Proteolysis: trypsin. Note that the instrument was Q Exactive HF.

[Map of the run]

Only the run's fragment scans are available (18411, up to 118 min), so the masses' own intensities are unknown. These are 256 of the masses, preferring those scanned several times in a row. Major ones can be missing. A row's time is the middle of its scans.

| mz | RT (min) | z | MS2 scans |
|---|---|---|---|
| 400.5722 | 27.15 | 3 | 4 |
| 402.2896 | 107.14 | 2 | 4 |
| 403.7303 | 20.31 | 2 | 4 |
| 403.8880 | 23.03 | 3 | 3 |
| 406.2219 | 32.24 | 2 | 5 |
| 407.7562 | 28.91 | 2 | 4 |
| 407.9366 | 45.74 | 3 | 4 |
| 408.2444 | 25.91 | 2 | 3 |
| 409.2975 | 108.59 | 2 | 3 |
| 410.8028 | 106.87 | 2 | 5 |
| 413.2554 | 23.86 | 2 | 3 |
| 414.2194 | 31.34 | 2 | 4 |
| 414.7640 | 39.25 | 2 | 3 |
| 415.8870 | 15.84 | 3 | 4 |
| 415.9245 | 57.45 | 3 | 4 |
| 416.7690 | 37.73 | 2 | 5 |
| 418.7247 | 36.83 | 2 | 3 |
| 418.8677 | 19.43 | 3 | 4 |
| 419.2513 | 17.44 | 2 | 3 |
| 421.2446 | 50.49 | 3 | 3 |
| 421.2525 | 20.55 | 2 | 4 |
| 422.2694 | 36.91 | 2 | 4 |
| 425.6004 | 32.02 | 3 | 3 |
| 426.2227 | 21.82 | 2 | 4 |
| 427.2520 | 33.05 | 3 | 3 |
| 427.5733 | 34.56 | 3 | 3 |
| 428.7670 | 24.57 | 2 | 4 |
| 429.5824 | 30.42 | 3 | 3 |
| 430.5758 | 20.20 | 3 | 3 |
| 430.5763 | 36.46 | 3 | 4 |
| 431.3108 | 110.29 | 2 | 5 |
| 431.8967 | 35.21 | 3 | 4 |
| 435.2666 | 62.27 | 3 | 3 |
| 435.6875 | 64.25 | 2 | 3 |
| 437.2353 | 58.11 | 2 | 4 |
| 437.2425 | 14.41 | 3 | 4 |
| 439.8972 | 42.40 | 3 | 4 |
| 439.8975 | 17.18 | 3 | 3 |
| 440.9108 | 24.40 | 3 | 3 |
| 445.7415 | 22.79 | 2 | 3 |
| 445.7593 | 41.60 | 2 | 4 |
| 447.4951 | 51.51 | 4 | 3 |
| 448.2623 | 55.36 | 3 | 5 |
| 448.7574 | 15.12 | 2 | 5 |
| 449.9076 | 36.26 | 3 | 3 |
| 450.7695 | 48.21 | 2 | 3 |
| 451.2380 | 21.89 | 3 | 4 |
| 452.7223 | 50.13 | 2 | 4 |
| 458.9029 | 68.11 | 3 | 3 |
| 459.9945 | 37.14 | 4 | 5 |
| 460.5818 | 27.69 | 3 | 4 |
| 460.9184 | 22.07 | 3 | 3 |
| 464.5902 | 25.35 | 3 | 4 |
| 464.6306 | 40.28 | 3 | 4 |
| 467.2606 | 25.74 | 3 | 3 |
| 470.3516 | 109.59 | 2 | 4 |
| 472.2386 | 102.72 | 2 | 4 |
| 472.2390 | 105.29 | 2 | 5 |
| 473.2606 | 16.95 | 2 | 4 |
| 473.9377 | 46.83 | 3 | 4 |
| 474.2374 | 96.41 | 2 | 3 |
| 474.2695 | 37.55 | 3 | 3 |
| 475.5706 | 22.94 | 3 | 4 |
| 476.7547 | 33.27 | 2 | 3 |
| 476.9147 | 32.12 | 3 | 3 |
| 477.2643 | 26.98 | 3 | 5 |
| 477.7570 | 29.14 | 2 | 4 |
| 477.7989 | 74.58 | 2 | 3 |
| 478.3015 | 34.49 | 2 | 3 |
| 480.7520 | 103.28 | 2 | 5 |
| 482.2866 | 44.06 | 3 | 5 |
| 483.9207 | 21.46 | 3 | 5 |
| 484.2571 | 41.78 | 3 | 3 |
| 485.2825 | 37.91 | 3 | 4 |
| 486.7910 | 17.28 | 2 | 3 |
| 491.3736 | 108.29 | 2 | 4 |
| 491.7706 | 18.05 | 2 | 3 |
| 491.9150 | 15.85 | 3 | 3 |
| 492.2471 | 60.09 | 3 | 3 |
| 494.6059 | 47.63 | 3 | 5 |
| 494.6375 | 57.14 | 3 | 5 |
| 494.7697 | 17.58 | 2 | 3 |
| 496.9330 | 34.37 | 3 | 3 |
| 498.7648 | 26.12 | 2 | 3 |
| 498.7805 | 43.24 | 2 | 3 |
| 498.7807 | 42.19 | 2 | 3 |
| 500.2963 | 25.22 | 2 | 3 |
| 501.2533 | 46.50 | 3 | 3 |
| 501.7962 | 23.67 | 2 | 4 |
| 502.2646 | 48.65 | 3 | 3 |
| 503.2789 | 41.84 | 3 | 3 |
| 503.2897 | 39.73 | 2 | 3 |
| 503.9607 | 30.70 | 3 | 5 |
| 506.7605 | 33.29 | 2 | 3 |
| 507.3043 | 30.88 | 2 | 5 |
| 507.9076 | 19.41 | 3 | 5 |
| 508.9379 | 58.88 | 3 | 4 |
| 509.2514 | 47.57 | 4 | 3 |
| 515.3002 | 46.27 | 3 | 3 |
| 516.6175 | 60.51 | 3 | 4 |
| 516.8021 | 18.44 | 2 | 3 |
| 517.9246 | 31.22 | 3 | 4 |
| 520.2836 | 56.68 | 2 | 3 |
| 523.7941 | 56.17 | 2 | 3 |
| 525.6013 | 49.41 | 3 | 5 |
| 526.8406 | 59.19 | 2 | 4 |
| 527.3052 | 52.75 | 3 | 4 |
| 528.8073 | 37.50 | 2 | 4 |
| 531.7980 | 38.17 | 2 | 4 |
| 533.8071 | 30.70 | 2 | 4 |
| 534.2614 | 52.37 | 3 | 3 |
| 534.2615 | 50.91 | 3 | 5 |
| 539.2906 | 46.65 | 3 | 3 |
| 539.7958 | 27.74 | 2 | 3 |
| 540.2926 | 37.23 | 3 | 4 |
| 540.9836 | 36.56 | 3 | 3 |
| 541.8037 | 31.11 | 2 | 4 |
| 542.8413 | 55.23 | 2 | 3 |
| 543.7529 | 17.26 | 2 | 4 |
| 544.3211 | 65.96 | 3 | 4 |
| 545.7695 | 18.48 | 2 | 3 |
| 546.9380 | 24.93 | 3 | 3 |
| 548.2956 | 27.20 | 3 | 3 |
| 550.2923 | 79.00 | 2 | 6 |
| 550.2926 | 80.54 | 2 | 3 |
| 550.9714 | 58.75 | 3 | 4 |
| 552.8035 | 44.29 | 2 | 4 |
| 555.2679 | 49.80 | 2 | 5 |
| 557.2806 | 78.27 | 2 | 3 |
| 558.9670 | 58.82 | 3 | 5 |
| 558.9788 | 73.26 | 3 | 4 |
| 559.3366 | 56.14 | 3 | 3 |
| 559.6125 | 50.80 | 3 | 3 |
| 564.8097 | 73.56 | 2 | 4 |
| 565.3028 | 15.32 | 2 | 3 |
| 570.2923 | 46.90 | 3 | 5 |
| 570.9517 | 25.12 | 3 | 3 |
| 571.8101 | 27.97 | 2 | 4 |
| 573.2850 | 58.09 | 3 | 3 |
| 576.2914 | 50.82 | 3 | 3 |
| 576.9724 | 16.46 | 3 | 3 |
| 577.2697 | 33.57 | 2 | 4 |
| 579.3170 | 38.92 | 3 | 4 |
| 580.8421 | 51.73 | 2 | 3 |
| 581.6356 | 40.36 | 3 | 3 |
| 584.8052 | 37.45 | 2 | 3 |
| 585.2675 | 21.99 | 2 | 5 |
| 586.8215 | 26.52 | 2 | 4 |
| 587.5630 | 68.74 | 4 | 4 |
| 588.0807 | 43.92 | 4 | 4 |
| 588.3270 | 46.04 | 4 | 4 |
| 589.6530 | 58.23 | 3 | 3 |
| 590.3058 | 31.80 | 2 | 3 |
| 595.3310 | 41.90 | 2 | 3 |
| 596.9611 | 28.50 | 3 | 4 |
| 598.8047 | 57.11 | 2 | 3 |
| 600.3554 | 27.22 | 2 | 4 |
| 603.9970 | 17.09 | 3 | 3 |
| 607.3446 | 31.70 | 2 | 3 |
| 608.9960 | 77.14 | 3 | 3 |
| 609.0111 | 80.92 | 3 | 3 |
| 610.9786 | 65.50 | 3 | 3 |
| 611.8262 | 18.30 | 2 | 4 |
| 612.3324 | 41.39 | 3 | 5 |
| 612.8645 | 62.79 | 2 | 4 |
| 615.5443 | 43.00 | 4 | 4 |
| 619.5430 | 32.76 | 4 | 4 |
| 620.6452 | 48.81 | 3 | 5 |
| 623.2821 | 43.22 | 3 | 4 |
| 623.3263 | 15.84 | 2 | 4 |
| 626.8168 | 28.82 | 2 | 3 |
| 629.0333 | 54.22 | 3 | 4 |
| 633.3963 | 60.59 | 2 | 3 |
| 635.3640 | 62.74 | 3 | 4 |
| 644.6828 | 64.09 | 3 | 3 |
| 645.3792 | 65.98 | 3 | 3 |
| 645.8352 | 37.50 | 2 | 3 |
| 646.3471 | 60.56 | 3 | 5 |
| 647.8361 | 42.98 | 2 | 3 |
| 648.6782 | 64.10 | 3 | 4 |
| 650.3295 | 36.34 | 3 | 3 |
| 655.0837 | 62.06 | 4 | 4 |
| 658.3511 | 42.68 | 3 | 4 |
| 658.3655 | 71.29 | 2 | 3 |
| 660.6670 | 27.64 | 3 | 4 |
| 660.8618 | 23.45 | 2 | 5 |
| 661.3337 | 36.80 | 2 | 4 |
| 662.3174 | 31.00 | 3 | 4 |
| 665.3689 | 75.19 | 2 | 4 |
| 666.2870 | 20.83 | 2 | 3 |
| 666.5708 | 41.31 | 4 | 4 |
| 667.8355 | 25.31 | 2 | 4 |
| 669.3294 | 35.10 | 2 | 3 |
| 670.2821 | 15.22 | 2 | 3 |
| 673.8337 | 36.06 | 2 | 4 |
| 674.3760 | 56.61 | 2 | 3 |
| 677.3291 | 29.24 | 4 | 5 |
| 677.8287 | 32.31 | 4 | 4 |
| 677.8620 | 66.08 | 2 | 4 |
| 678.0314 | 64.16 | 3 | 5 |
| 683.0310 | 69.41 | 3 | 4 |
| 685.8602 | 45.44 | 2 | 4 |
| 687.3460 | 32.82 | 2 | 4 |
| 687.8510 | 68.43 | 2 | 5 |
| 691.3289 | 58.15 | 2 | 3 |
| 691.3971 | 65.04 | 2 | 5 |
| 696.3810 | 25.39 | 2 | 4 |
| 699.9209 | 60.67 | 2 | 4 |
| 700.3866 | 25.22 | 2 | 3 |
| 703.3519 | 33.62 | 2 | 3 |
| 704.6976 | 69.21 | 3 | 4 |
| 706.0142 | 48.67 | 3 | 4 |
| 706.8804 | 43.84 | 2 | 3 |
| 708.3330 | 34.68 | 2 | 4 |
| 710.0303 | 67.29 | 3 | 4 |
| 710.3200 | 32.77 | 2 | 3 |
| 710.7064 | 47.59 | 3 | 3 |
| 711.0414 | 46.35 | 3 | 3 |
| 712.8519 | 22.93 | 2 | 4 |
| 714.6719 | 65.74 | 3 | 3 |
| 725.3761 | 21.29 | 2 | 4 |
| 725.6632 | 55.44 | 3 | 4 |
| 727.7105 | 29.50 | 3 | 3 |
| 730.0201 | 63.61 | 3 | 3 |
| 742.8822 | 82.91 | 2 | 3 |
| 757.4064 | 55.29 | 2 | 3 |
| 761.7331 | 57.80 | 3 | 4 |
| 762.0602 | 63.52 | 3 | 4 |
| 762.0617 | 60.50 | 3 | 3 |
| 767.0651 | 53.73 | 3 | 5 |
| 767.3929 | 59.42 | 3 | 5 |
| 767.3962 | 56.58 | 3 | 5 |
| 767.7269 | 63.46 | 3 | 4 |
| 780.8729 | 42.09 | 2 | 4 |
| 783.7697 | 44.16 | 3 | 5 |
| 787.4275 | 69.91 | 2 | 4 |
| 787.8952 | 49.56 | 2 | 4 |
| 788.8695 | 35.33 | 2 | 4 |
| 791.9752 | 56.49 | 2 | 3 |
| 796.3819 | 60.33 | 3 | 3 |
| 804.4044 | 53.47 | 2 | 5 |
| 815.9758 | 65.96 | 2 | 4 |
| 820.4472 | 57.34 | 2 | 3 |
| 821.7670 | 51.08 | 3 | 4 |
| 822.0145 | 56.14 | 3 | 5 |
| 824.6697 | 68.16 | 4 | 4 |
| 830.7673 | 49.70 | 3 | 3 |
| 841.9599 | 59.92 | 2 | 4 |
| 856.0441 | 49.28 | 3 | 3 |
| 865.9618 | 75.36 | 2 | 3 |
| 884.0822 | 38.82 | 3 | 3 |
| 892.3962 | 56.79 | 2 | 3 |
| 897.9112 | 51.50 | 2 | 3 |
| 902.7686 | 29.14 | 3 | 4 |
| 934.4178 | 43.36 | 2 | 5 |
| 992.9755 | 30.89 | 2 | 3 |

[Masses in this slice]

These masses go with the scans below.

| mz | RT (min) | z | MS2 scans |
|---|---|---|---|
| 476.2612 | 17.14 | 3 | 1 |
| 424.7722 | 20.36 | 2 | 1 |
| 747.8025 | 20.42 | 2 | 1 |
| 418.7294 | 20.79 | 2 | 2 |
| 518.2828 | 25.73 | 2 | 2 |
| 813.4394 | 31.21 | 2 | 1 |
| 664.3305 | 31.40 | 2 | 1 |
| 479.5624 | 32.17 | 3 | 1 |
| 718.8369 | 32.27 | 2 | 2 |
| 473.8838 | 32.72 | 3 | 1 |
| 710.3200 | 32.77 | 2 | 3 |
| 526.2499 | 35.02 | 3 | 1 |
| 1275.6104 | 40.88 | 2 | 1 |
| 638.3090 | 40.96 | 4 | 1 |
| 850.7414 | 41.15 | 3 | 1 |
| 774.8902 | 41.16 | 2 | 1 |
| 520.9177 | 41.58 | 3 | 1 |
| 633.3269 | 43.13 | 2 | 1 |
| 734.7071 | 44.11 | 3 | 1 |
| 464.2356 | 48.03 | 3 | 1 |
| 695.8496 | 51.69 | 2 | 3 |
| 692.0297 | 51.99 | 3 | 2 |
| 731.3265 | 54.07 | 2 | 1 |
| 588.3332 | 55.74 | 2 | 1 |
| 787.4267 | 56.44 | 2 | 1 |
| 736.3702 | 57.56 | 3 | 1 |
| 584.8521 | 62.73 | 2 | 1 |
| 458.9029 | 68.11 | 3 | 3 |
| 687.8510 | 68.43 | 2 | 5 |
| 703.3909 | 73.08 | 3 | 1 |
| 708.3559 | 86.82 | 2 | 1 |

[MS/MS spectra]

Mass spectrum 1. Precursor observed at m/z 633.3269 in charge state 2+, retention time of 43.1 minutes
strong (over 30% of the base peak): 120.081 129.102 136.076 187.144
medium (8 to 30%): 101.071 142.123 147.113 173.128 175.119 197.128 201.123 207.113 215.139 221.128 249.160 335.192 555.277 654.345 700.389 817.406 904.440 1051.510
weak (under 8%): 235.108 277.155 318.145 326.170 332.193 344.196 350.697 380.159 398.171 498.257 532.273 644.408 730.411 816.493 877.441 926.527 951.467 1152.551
Rank 1: LTFSYVGYTSK 0.99
Explained peaks: {"120.081": "imm. F", "129.102": "y1-H2O", "136.076": "imm. Y", "147.113": "y1", "187.144": "a2", "197.128": "b2-H2O", "207.113": "FS-CO internal", "215.139": "b2", "235.108": "FS internal", "335.192": "y3", "344.196": "b3-H2O", "380.159": "FSY-H2O internal", "398.171": "FSY internal", "498.257": "y4", "555.277": "y5", "654.345": "y6", "817.406": "y7", "904.440": "y8", "1051.510": "y9", "1152.551": "y10"}

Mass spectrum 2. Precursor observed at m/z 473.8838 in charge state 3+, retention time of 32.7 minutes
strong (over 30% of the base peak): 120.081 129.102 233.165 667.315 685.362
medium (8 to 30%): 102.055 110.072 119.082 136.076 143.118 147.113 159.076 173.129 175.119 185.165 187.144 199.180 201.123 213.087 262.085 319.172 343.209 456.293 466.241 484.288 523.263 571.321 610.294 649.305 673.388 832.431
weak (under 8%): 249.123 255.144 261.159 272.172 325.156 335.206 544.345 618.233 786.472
Rank 1: TC[+57.0215]GFSTVGSGFGSR 0.99
Explained peaks: {"120.081": "imm. F", "175.119": "y1", "262.085": "b2", "319.172": "y3", "325.156": "y7-H2O++", "466.241": "y4", "523.263": "y5", "610.294": "y6", "649.305": "y7-H2O", "667.315": "y7"}

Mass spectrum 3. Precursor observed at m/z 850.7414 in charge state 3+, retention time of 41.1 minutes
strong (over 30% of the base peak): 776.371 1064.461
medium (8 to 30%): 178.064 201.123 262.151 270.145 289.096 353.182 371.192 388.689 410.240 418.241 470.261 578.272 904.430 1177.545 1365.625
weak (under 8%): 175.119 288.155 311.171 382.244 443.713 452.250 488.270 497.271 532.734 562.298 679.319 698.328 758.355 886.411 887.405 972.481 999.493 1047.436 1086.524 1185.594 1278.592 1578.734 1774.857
Rank 1: SISTVC[+57.0215]QPVGGVSTIC[+57.0215]QPTC[+57.0215]GVSR 0.99
Explained peaks: {"175.119": "y1", "201.123": "b2", "262.151": "y2", "270.145": "b3-H2O", "288.155": "b3", "289.096": "C[+57.0215]Q internal", "311.171": "PVGG internal", "371.192": "b4-H2O", "388.689": "y7++", "410.240": "PVGGV internal", "418.241": "y4", "443.713": "y8-H2O++", "470.261": "b5-H2O", "488.270": "b5", "497.271": "PVGGVS internal", "532.734": "y9++", "578.272": "y5", "679.319": "y6", "758.355": "b7-H2O", "886.411": "y8-H2O", "887.405": "y8-NH3", "904.430": "y8", "972.481": "b9", "1047.436": "y9-NH3", "1064.461": "y9", "1086.524": "b11", "1177.545": "y10", "1185.594": "b12", "1278.592": "y11", "1365.625": "y12", "1578.734": "y15", "1774.857": "b17"}

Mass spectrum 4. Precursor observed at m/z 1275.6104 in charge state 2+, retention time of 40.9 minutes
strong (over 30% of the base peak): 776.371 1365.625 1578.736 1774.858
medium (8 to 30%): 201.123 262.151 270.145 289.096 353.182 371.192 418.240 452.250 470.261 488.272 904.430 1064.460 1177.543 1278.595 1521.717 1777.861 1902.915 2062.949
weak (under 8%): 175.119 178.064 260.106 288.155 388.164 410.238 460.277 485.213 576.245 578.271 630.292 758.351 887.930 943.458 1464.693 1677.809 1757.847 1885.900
The same neutral mass as scan 3, in a different charge state and at about the same time. Shared peaks include scan 3's y4, y5, y8, y9, y10, y11, y12 and y15.
Rank 1: SISTVC[+57.0215]QPVGGVSTIC[+57.0215]QPTC[+57.0215]GVSR 0.99
Explained peaks: {"175.119": "y1", "201.123": "b2", "260.106": "VC[+57.0215] internal", "262.151": "y2", "270.145": "b3-H2O", "288.155": "b3", "289.096": "C[+57.0215]Q internal", "371.192": "b4-H2O", "388.164": "VC[+57.0215]Q internal", "410.238": "PVGGV internal", "418.240": "y4", "460.277": "a5", "470.261": "b5-H2O", "488.272": "b5", "578.271": "y5", "630.292": "b6-H2O", "758.351": "b7-H2O", "887.930": "y17++", "904.430": "y8", "1064.460": "y9", "1177.543": "y10", "1278.595": "y11", "1365.625": "y12", "1464.693": "y13", "1521.717": "y14", "1578.736": "y15", "1677.809": "y16", "1774.858": "b17", "1885.900": "y18-NH3", "1902.915": "y18", "2062.949": "y19"}

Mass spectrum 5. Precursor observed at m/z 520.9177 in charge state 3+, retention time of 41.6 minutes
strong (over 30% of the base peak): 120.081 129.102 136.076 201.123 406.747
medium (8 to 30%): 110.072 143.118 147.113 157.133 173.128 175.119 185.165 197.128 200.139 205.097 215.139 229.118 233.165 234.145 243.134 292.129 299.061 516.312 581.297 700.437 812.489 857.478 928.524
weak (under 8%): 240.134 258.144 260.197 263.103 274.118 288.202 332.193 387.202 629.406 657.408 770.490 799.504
Rank 1: FGSLFDANQTM[+15.9949]VSK 0.90
Explained peaks: {"120.081": "imm. F", "129.102": "y1-H2O", "147.113": "y1", "205.097": "b2", "234.145": "y2", "240.134": "GSL-H2O internal", "258.144": "GSL internal", "274.118": "b3-H2O", "292.129": "b3", "387.202": "b4-H2O", "581.297": "y5"}

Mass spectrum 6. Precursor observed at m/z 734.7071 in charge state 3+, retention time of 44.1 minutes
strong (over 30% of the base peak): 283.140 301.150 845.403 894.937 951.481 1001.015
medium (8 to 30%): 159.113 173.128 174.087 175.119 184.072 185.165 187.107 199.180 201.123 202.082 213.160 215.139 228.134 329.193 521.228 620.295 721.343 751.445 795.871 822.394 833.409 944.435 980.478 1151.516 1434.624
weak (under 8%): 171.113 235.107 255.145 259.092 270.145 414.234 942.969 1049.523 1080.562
Rank 1: NSVLVVRPADAEETTVC[+57.0215]WR 0.99
Explained peaks: {"159.113": "SV-CO internal", "173.128": "TV-CO internal", "174.087": "a2", "175.119": "y1", "184.072": "b2-H2O", "185.165": "VL-CO internal", "187.107": "SV internal", "201.123": "TV internal", "202.082": "b2", "213.160": "VL internal", "259.092": "EE internal", "283.140": "b3-H2O", "301.150": "b3", "414.234": "b4", "521.228": "y3", "620.295": "y4", "721.343": "y5", "751.445": "b7-NH3", "795.871": "y13++", "822.394": "y6", "845.403": "y14++", "894.937": "y15++", "942.969": "y16-NH3++", "951.481": "y16++", "1001.015": "y17++", "1151.516": "y9", "1434.624": "y12"}

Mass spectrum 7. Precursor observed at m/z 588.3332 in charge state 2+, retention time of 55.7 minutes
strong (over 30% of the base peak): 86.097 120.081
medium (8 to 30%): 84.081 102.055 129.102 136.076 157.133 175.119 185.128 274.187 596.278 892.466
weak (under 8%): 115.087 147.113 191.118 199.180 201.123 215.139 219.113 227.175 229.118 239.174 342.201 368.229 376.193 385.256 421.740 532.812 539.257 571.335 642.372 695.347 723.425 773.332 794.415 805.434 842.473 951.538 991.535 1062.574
Rank 1: IAVSYAWPLR 0.99
Explained peaks: {"86.097": "imm. L/I", "136.076": "imm. Y", "157.133": "a2", "175.119": "y1", "185.128": "b2", "368.229": "y3-NH3", "385.256": "y3", "571.335": "y4", "642.372": "y5", "805.434": "y6", "892.466": "y7", "991.535": "y8", "1062.574": "y9"}

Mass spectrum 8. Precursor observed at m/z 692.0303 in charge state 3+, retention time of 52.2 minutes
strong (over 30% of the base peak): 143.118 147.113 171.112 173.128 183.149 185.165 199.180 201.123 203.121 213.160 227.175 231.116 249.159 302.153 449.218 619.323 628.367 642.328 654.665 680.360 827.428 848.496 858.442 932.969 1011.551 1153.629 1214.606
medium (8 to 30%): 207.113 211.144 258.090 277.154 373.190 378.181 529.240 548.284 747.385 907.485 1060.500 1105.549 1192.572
Rank 1: IPC[+57.0215]SALLKDDITQAVAC[+57.0215]AK 0.99
Explained peaks: {"147.113": "y1", "183.149": "a2", "201.123": "y2-NH3", "211.144": "b2", "378.181": "y3", "449.218": "y4", "529.240": "b5", "548.284": "y5", "619.323": "y6", "642.328": "b6", "747.385": "y7"}

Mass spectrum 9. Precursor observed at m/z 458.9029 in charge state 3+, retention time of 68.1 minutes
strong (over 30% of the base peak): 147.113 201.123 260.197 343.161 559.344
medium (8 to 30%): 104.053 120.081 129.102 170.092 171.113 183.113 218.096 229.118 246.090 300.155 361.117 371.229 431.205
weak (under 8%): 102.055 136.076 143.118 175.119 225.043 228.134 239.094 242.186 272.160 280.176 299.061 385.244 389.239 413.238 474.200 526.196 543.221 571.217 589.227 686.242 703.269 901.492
Rank 1: DLNMDNIVAEIK 0.99
Explained peaks: {"102.055": "imm. E", "104.053": "imm. M", "129.102": "y1-H2O", "143.118": "VA-CO internal", "147.113": "y1", "171.113": "VA internal", "201.123": "a2", "218.096": "NM-CO internal", "228.134": "LN internal", "229.118": "b2", "242.186": "y2-H2O", "246.090": "NM internal", "260.197": "y2", "280.176": "y5++", "300.155": "VAE internal", "343.161": "b3", "361.117": "NMD internal", "371.229": "y3-H2O", "389.239": "y3", "413.238": "IVAE internal", "474.200": "b4", "559.344": "y5", "571.217": "b5-H2O", "589.227": "b5", "686.242": "b6-NH3", "703.269": "b6", "901.492": "y8"}

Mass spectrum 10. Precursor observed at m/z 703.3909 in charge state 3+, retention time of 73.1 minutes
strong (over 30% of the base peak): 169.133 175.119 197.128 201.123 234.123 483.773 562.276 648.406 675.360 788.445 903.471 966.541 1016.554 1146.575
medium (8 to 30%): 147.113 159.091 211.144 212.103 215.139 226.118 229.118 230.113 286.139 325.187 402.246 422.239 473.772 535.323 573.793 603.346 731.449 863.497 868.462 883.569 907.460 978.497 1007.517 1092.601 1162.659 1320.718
Rank 1: LPQPVLTNTQLDILC[+57.0215]NIR 0.99
Explained peaks: {"169.133": "PV-CO internal", "175.119": "y1", "197.128": "PV internal", "201.123": "LD-CO internal", "211.144": "b2", "212.103": "TQ-H2O internal", "215.139": "LT internal", "226.118": "PQ internal", "229.118": "LD internal", "230.113": "TQ internal", "325.187": "QPV internal", "402.246": "y3", "422.239": "PQPV internal", "535.323": "b5", "562.276": "y4", "648.406": "b6", "675.360": "y5", "731.449": "b7-H2O", "788.445": "y6", "863.497": "b8", "903.471": "y7", "1016.554": "y8", "1092.601": "b10", "1320.718": "b12"}

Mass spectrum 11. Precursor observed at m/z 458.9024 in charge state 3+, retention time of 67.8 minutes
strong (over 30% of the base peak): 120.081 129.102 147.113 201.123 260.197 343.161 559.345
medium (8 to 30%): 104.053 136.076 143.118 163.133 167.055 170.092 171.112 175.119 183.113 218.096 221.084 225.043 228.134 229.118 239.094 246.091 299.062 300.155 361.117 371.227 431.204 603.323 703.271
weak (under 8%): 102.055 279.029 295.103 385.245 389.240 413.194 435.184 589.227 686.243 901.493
The same precursor as scan 9 and at about the same time. Recurring here: that scan's b3, b5, b6, y1, y2, y3, y5 and y8.
Rank 1: DLNMDNIVAEIK 0.99
Explained peaks: {"102.055": "imm. E", "104.053": "imm. M", "129.102": "y1-H2O", "143.118": "VA-CO internal", "147.113": "y1", "171.112": "VA internal", "201.123": "a2", "218.096": "NM-CO internal", "228.134": "LN internal", "229.118": "b2", "246.091": "NM internal", "260.197": "y2", "300.155": "VAE internal", "343.161": "b3", "361.117": "NMD internal", "371.227": "y3-H2O", "389.240": "y3", "559.345": "y5", "589.227": "b5", "686.243": "b6-NH3", "703.271": "b6", "901.493": "y8"}

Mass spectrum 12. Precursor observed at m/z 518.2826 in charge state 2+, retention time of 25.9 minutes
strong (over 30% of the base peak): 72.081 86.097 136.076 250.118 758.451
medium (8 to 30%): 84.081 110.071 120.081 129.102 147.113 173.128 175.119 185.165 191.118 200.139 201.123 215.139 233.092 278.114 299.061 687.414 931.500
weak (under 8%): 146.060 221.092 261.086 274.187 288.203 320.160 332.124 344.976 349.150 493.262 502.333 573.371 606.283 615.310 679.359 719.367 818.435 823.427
Rank 1: NYANATILR 0.99
Explained peaks: {"86.097": "imm. L/I", "136.076": "imm. Y", "175.119": "y1", "215.139": "TI internal", "250.118": "a2", "261.086": "b2-NH3", "278.114": "b2", "288.203": "y2", "332.124": "b3-NH3", "349.150": "b3", "502.333": "y4", "573.371": "y5", "687.414": "y6", "758.451": "y7"}

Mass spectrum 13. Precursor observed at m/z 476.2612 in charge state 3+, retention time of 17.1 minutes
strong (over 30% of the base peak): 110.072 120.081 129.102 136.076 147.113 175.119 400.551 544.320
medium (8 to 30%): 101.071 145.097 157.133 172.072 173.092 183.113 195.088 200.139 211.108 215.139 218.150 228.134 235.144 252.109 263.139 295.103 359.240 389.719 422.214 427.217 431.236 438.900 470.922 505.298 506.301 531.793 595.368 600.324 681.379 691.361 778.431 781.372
Rank 1: INHGNLPHLQQR 0.99
Explained peaks: {"101.071": "imm. Q", "110.072": "imm. H", "175.119": "y1", "200.139": "a2", "211.108": "b2-NH3", "228.134": "b2", "389.719": "y6++", "400.551": "y10+++", "422.214": "b4", "431.236": "y3", "531.793": "y9++", "544.320": "y4", "600.324": "y10++", "681.379": "y5", "778.431": "y6"}

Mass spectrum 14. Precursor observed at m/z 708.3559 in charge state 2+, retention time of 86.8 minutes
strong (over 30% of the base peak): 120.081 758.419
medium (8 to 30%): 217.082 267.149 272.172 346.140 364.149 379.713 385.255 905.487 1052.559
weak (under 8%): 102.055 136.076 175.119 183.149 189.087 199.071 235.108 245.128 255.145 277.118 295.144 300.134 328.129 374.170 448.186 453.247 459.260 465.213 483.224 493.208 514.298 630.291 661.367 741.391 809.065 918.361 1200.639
Rank 1: ESFFFPFELPR 0.99
Explained peaks: {"102.055": "a1", "120.081": "imm. F", "175.119": "y1", "189.087": "a2", "199.071": "b2-H2O", "217.082": "b2", "235.108": "SF internal", "245.128": "FP internal", "255.145": "y2-NH3", "267.149": "FF-CO internal", "272.172": "y2", "277.118": "FE internal", "295.144": "FF internal", "346.140": "b3-H2O", "364.149": "b3", "374.170": "PFE internal", "379.713": "y6++", "385.255": "y3", "453.247": "y7++", "493.208": "b4-H2O", "514.298": "y4", "661.367": "y5", "741.391": "y6-NH3", "758.419": "y6", "905.487": "y7", "1052.559": "y8"}

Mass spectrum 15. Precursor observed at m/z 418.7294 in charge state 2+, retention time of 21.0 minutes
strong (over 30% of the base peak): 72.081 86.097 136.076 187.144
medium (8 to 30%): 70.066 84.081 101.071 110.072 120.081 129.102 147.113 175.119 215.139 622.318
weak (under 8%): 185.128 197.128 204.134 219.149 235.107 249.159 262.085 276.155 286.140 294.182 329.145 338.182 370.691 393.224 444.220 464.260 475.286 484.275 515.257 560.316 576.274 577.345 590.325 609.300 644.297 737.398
Rank 1: none found

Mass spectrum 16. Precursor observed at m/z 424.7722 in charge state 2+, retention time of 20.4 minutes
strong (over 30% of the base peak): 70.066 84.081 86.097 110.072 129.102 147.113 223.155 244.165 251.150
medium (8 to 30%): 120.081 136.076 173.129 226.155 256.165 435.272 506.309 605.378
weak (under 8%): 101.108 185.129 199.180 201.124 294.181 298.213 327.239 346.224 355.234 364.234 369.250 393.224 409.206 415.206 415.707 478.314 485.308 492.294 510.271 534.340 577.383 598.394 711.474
Rank 1: HLLAAVPK 0.99
Explained peaks: {"70.066": "imm. P", "84.081": "imm. K-NH3", "86.097": "imm. L/I", "101.108": "imm. K", "110.072": "imm. H", "129.102": "y1-H2O", "147.113": "y1", "185.129": "LA internal", "223.155": "a2", "226.155": "y2-H2O", "244.165": "y2", "251.150": "b2", "256.165": "LAA internal", "298.213": "LLA internal", "346.224": "b3-H2O", "355.234": "LAAV internal", "364.234": "b3", "369.250": "LLAA internal", "435.272": "b4", "478.314": "a5", "485.308": "y5", "506.309": "b5", "577.383": "a6", "598.394": "y6", "605.378": "b6", "711.474": "y7"}

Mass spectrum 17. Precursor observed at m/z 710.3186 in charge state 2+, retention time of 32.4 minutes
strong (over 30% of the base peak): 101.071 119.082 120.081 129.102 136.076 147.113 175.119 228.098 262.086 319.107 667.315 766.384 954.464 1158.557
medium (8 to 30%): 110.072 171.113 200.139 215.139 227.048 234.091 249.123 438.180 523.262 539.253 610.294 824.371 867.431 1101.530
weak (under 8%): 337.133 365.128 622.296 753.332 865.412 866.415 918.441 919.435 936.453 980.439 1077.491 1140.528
Same neutral mass as scan 2, in a different charge state and at about the same time. The peaks in common include scan 2's b2, y1, y5, y6 and y7.
Rank 1: TC[+57.0215]GFSTVGSGFGSR 0.99
Explained peaks: {"120.081": "imm. F", "175.119": "y1", "234.091": "a2", "262.086": "b2", "319.107": "b3", "365.128": "C[+57.0215]GF internal", "523.262": "y5", "610.294": "y6", "667.315": "y7", "766.384": "y8", "867.431": "y9", "936.453": "y10-H2O", "954.464": "y10", "1101.530": "y11", "1158.557": "y12"}

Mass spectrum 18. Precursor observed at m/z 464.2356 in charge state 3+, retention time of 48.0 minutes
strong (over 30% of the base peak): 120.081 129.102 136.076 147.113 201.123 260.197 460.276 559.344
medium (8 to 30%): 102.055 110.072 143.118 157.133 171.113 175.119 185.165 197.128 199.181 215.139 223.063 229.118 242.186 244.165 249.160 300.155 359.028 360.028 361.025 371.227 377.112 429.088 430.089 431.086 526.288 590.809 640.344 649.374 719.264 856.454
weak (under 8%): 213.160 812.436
Compared with scan 9, this peptide measures about 16.00 Da heavier. The peaks in common include scan 9's b2, y1, y2 and y5. Shifted by that mass: that scan's b6 to 719.264.
Rank 1: DLNM[+15.9949]DNIVAEIK 0.99
Explained peaks: {"102.055": "imm. E", "129.102": "y1-H2O", "147.113": "y1", "201.123": "a2", "229.118": "b2", "242.186": "y2-H2O", "260.197": "y2", "300.155": "VAE internal", "371.227": "y3-H2O", "377.112": "NM[+15.9949]D internal", "460.276": "y4", "559.344": "y5", "719.264": "b6"}

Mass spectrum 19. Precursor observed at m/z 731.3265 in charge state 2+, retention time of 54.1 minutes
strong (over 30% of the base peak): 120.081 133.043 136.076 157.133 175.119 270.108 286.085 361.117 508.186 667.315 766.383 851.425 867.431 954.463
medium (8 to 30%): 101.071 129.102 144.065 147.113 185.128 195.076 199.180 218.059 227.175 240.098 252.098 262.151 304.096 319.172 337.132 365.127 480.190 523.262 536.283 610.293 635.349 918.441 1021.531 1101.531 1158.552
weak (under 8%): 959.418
Relative to scan 2, the neutral mass is about 42.01 Da heavier. Recurring here: that scan's y1, y3, y5, y6 and y7. Moved by the same mass: scan 2's b2 to 304.096.
Rank 1: [+42.0106]-TC[+57.0215]GFSTVGSGFGSR 0.99
Explained peaks: {"120.081": "imm. F", "133.043": "imm. C(cam)", "144.065": "b1", "175.119": "y1", "218.059": "C[+57.0215]G internal", "262.151": "y2", "286.085": "b2-H2O", "304.096": "b2", "319.172": "y3", "361.117": "b3", "365.127": "C[+57.0215]GF internal", "480.190": "a4", "508.186": "b4", "523.262": "y5", "610.293": "y6", "667.315": "y7", "766.383": "y8", "867.431": "y9", "954.463": "y10", "1101.531": "y11", "1158.552": "y12"}

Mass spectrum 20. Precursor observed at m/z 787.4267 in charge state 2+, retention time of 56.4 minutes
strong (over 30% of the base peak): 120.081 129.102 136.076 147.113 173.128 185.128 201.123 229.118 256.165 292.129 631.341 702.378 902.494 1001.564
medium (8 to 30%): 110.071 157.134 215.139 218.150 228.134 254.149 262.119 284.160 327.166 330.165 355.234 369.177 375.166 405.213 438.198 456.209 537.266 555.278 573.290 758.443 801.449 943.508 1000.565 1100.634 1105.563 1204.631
Rank 1: DLTGSVVTVAGQDLAK 0.99
Explained peaks: {"129.102": "y1-H2O", "147.113": "y1", "157.134": "LA-CO internal", "185.128": "LA internal", "201.123": "a2", "215.139": "LT internal", "218.150": "y2", "228.134": "VAG internal", "229.118": "b2", "330.165": "b3", "369.177": "b4-H2O", "456.209": "b5-H2O", "555.278": "b6-H2O", "573.290": "b6", "631.341": "y6", "702.378": "y7", "801.449": "y8", "902.494": "y9", "943.508": "b10", "1001.564": "y10", "1100.634": "y11"}

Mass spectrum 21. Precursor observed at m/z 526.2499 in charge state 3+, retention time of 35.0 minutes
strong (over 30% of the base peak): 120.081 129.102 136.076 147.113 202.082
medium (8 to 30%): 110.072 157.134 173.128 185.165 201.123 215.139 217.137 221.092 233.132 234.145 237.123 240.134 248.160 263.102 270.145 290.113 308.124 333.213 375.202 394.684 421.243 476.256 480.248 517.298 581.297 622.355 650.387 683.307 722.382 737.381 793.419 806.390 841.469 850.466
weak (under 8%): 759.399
Rank 1: YGSLFDANQTM[+15.9949]VSK 0.99
Explained peaks: {"120.081": "imm. F", "129.102": "y1-H2O", "136.076": "imm. Y", "147.113": "y1", "173.128": "SL-CO internal", "201.123": "SL internal", "221.092": "b2", "234.145": "y2", "263.102": "FD internal", "290.113": "b3-H2O", "308.124": "b3", "333.213": "y3", "480.248": "y4", "517.298": "y5-CH4SO", "581.297": "y5", "683.307": "b6", "759.399": "y7-CH4SO"}

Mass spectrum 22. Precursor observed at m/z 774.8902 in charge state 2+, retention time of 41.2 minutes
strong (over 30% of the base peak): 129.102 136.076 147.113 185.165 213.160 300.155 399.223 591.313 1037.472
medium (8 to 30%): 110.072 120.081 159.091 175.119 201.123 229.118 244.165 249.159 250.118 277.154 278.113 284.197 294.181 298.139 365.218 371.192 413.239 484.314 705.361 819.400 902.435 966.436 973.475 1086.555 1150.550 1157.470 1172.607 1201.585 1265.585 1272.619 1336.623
Rank 1: VLADLAM[+15.9949]NNPEAFK 0.99
Explained peaks: {"120.081": "imm. F", "129.102": "y1-H2O", "147.113": "y1", "185.165": "a2", "201.123": "DL-CO internal", "213.160": "b2", "229.118": "DL internal", "277.154": "y2-NH3", "284.197": "b3", "294.181": "y2", "298.139": "PEA internal", "300.155": "LAD internal", "365.218": "y3", "371.192": "ADLA internal", "399.223": "b4", "413.239": "LADL internal", "591.313": "y5", "705.361": "y6", "819.400": "y7", "902.435": "y8-CH4SO", "966.436": "y8", "973.475": "y9-CH4SO", "1037.472": "y9", "1086.555": "y10-CH4SO", "1150.550": "y10", "1201.585": "y11-CH4SO", "1265.585": "y11", "1272.619": "y12-CH4SO", "1336.623": "y12"}

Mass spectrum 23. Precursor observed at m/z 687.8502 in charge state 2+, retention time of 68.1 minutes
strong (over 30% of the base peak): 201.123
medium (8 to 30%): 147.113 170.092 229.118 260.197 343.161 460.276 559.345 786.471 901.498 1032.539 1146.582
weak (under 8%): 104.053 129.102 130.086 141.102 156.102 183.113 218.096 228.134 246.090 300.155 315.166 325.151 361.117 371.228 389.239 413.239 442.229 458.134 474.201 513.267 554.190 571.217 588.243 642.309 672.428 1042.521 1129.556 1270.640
Same neutral mass as scan 11, in a different charge state and at about the same time. Recurring here: that scan's b2, b3, y1, y2, y3, y5 and y8.
Rank 1: DLNMDNIVAEIK 0.99
Explained peaks: {"104.053": "imm. M", "129.102": "y1-H2O", "130.086": "y1-NH3", "147.113": "y1", "201.123": "a2", "218.096": "NM-CO internal", "228.134": "LN internal", "229.118": "b2", "246.090": "NM internal", "260.197": "y2", "300.155": "VAE internal", "315.166": "a3", "325.151": "b3-H2O", "343.161": "b3", "361.117": "NMD internal", "371.228": "y3-H2O", "389.239": "y3", "413.239": "IVAE internal", "442.229": "DNIV internal", "460.276": "y4", "474.201": "b4", "559.345": "y5", "571.217": "b5-H2O", "672.428": "y6", "786.471": "y7", "901.498": "y8", "1032.539": "y9", "1129.556": "y10-NH3", "1146.582": "y10"}

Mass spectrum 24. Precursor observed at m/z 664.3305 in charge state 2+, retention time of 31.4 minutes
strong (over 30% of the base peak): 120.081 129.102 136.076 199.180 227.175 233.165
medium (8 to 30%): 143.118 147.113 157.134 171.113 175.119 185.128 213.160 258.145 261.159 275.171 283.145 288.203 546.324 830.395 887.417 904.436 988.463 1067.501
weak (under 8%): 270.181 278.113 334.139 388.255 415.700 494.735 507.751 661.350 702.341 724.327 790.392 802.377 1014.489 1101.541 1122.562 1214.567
Rank 1: LFYNEDGTIQK 0.99
Explained peaks: {"120.081": "imm. F", "129.102": "y1-H2O", "136.076": "imm. Y", "147.113": "y1", "233.165": "a2", "258.145": "y2-NH3", "261.159": "b2", "275.171": "y2", "278.113": "YN internal", "388.255": "y3", "546.324": "y5", "661.350": "y6", "790.392": "y7", "887.417": "y8-NH3", "904.436": "y8", "1067.501": "y9", "1214.567": "y10"}

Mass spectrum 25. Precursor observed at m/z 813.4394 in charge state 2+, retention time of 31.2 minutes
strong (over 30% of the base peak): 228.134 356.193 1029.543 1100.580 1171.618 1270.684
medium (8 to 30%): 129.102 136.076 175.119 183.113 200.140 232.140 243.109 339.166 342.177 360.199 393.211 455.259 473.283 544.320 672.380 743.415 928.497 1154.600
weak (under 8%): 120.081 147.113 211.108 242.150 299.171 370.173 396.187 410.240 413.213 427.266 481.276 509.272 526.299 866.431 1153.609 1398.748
Rank 1: LNQVAATNAAQALQGR 0.99
Explained peaks: {"175.119": "y1", "200.140": "a2", "211.108": "b2-NH3", "228.134": "b2", "232.140": "y2", "242.150": "LQ internal", "243.109": "NQ internal", "299.171": "QVA internal", "339.166": "b3-NH3", "342.177": "NQV internal", "356.193": "b3", "360.199": "y3", "413.213": "NQVA internal", "427.266": "a4", "455.259": "b4", "473.283": "y4", "509.272": "b5-NH3", "526.299": "b5", "544.320": "y5", "672.380": "y6", "743.415": "y7", "866.431": "b9-NH3", "928.497": "y9", "1029.543": "y10", "1100.580": "y11", "1154.600": "y12-NH3", "1171.618": "y12", "1270.684": "y13", "1398.748": "y14"}

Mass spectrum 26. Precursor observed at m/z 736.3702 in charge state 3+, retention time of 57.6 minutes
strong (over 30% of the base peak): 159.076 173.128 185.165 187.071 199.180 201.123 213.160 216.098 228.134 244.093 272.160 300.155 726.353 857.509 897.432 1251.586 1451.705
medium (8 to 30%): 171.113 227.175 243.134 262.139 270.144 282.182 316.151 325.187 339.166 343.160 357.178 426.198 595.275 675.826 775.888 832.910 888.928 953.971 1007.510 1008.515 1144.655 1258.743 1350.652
Rank 1: DALLENVTVDENGKIDFADK picked at isotope +1 0.99
Explained peaks: {"159.076": "a2", "173.128": "VT-CO internal", "187.071": "b2", "199.180": "LL-CO internal", "201.123": "VT internal", "216.098": "EN-CO internal", "227.175": "LL internal", "243.134": "LE internal", "244.093": "EN internal", "262.139": "y2", "272.160": "a3", "300.155": "b3", "316.151": "y3-NH3", "339.166": "LEN-H2O internal", "343.160": "ENV internal", "357.178": "LEN internal", "595.275": "y5", "675.826": "y12++", "726.353": "y13++", "775.888": "y14++", "832.910": "y15++", "897.432": "y16++", "953.971": "y17++", "1007.510": "y9", "1008.515": "y9 isotope", "1251.586": "y11", "1350.652": "y12", "1451.705": "y13"}

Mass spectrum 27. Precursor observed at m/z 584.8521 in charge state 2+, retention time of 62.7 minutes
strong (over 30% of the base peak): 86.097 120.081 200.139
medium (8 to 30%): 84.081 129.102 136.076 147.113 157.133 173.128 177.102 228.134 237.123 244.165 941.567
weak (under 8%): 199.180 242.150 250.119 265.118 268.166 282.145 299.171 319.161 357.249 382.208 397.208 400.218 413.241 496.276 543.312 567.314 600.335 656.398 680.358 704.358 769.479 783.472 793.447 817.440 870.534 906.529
Rank 1: NIATLIGELPK 0.99
Explained peaks: {"84.081": "imm. K-NH3", "86.097": "imm. L/I", "129.102": "y1-H2O", "147.113": "y1", "200.139": "a2", "228.134": "b2", "244.165": "y2", "282.145": "b3-NH3", "299.171": "b3", "357.249": "y3", "382.208": "b4-H2O", "397.208": "GELP internal", "400.218": "b4", "413.241": "LIGE internal", "496.276": "b5-NH3", "543.312": "y5", "656.398": "y6", "769.479": "y7", "870.534": "y8", "941.567": "y9"}

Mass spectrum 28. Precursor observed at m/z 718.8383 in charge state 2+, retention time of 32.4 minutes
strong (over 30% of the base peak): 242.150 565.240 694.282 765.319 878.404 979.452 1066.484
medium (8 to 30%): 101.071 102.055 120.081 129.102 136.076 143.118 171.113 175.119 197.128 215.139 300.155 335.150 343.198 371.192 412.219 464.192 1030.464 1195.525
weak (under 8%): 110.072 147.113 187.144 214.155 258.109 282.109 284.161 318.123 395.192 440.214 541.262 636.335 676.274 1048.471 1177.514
Rank 1: AGLESTLAETEC[+57.0215]R 0.99
Explained peaks: {"101.071": "a2", "102.055": "imm. E", "143.118": "GL-CO internal", "171.113": "GL internal", "175.119": "y1", "187.144": "TL-CO internal", "197.128": "TL-H2O internal", "214.155": "a3", "215.139": "TL internal", "242.150": "b3", "300.155": "GLE internal", "318.123": "y2-NH3", "335.150": "y2", "343.198": "a4", "371.192": "b4", "440.214": "b5-H2O", "464.192": "y3", "541.262": "b6-H2O", "565.240": "y4", "676.274": "y5-H2O", "694.282": "y5", "765.319": "y6", "878.404": "y7", "979.452": "y8", "1048.471": "y9-H2O", "1066.484": "y9", "1177.514": "y10-H2O", "1195.525": "y10"}

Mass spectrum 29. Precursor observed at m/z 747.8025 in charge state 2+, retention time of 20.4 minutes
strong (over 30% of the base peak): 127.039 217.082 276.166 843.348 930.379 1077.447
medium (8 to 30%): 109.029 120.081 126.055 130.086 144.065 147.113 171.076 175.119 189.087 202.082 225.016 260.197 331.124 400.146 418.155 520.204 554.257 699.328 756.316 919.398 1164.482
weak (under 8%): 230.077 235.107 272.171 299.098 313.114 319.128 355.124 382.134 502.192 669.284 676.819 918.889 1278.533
Rank 1: TDNSFSSSDYDTR 0.99
Explained peaks: {"120.081": "imm. F", "175.119": "y1", "189.087": "a2", "202.082": "NS internal", "217.082": "b2", "230.077": "DN internal", "235.107": "SF internal", "276.166": "y2", "313.114": "b3-H2O", "331.124": "b3", "400.146": "b4-H2O", "418.155": "b4", "554.257": "y4", "669.284": "y5", "756.316": "y6", "843.348": "y7", "930.379": "y8", "1077.447": "y9", "1164.482": "y10", "1278.533": "y11"}

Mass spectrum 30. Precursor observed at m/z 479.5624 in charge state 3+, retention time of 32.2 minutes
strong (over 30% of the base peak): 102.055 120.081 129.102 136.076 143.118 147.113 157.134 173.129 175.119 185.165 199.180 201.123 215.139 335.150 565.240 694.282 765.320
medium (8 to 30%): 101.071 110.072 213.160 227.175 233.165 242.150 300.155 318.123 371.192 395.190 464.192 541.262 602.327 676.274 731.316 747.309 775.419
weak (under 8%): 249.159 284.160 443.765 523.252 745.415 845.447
The same neutral mass as scan 28, at another charge and at about the same time. The peaks in common include that scan's b3, b4, y1, y2, y3, y4, y5 and y6.
Rank 1: AGLESTLAETEC[+57.0215]R 0.99
Explained peaks: {"101.071": "a2", "102.055": "imm. E", "175.119": "y1", "242.150": "b3", "300.155": "GLE internal", "318.123": "y2-NH3", "335.150": "y2", "371.192": "b4", "464.192": "y3", "541.262": "b6-H2O", "565.240": "y4", "676.274": "y5-H2O", "694.282": "y5", "747.309": "y6-H2O", "765.320": "y6"}

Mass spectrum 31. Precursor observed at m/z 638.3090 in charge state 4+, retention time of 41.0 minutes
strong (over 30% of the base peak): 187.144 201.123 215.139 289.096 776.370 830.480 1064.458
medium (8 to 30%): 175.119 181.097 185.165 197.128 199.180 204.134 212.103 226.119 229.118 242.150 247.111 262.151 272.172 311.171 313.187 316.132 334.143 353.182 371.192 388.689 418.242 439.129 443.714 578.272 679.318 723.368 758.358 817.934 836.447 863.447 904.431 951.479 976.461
Same neutral mass as scan 4, in a different charge state and at about the same time. Recurring here: that scan's b2, y1, y2, y4, y5, y8 and y9.
Rank 1: SISTVC[+57.0215]QPVGGVSTIC[+57.0215]QPTC[+57.0215]GVSR 0.90
Explained peaks: {"175.119": "y1", "187.144": "TI-CO internal", "197.128": "PV internal", "201.123": "b2", "215.139": "TI internal", "226.119": "QP internal", "262.151": "y2", "289.096": "C[+57.0215]Q internal", "311.171": "PVGG internal", "313.187": "VGGV internal", "371.192": "b4-H2O", "388.689": "y7++", "418.242": "y4", "443.714": "y8-H2O++", "578.272": "y5", "679.318": "y6", "758.358": "b7-H2O", "904.431": "y8", "1064.458": "y9"}
Probably mixed in: YC[+57.0215]DLSGVDAFK, 2+, precursor 637.79. Ions: b3 439.129, y7 723.368, y8 836.447, y9 951.479

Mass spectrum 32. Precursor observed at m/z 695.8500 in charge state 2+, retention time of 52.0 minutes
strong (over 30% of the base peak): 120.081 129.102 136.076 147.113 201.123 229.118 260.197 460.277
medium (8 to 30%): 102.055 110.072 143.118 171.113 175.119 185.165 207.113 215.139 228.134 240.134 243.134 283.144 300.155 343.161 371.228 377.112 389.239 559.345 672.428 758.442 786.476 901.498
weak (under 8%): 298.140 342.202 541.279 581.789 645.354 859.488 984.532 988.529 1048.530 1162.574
Same neutral mass as scan 18, in a different charge state, but 4 min later. Recurring here: scan 18's b2, y1, y2, y4 and y5.
Rank 1: DLNM[+15.9949]DNIVAEIK 0.99
Explained peaks: {"102.055": "imm. E", "129.102": "y1-H2O", "143.118": "VA-CO internal", "147.113": "y1", "171.113": "VA internal", "201.123": "a2", "215.139": "EI-CO internal", "228.134": "LN internal", "229.118": "b2", "243.134": "EI internal", "260.197": "y2", "300.155": "VAE internal", "343.161": "b3", "371.228": "y3-H2O", "377.112": "NM[+15.9949]D internal", "389.239": "y3", "460.277": "y4", "559.345": "y5", "581.789": "y10++", "672.428": "y6", "786.476": "y7", "901.498": "y8", "984.532": "y9-CH4SO", "1048.530": "y9", "1162.574": "y10"}

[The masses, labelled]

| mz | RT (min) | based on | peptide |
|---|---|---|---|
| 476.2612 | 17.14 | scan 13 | INHGNLPHLQQR |
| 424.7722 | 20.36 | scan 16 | HLLAAVPK |
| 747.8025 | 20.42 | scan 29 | TDNSFSSSDYDTR |
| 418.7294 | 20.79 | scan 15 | unlabelled |
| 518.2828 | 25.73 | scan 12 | NYANATILR |
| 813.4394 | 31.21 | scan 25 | LNQVAATNAAQALQGR |
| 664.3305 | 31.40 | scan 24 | LFYNEDGTIQK |
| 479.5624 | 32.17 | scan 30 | AGLESTLAETEC[+57.0215]R |
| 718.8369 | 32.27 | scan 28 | AGLESTLAETEC[+57.0215]R |
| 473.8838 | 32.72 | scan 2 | TC[+57.0215]GFSTVGSGFGSR |
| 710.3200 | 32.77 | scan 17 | TC[+57.0215]GFSTVGSGFGSR |
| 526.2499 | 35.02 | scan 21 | YGSLFDANQTM[+15.9949]VSK |
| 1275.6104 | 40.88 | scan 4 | SISTVC[+57.0215]QPVGGVSTIC[+57.0215]QPTC[+57.0215]GVSR |
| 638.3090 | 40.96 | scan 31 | SISTVC[+57.0215]QPVGGVSTIC[+57.0215]QPTC[+57.0215]GVSR |
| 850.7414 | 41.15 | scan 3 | SISTVC[+57.0215]QPVGGVSTIC[+57.0215]QPTC[+57.0215]GVSR |
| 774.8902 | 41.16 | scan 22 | VLADLAM[+15.9949]NNPEAFK |
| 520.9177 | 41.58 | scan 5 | FGSLFDANQTM[+15.9949]VSK |
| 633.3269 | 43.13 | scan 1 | LTFSYVGYTSK |
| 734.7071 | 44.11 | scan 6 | NSVLVVRPADAEETTVC[+57.0215]WR |
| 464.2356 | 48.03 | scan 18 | DLNM[+15.9949]DNIVAEIK |
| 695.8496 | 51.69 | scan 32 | DLNM[+15.9949]DNIVAEIK |
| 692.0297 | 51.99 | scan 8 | IPC[+57.0215]SALLKDDITQAVAC[+57.0215]AK |
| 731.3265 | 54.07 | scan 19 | [+42.0106]-TC[+57.0215]GFSTVGSGFGSR |
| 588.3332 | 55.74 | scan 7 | IAVSYAWPLR |
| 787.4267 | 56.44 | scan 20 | DLTGSVVTVAGQDLAK |
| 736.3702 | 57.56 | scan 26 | DALLENVTVDENGKIDFADK picked at isotope +1 |
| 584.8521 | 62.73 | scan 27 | NIATLIGELPK |
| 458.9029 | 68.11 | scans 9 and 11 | DLNMDNIVAEIK |
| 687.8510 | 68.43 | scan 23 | DLNMDNIVAEIK |
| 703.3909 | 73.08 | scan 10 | LPQPVLTNTQLDILC[+57.0215]NIR |
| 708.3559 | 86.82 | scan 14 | ESFFFPFELPR |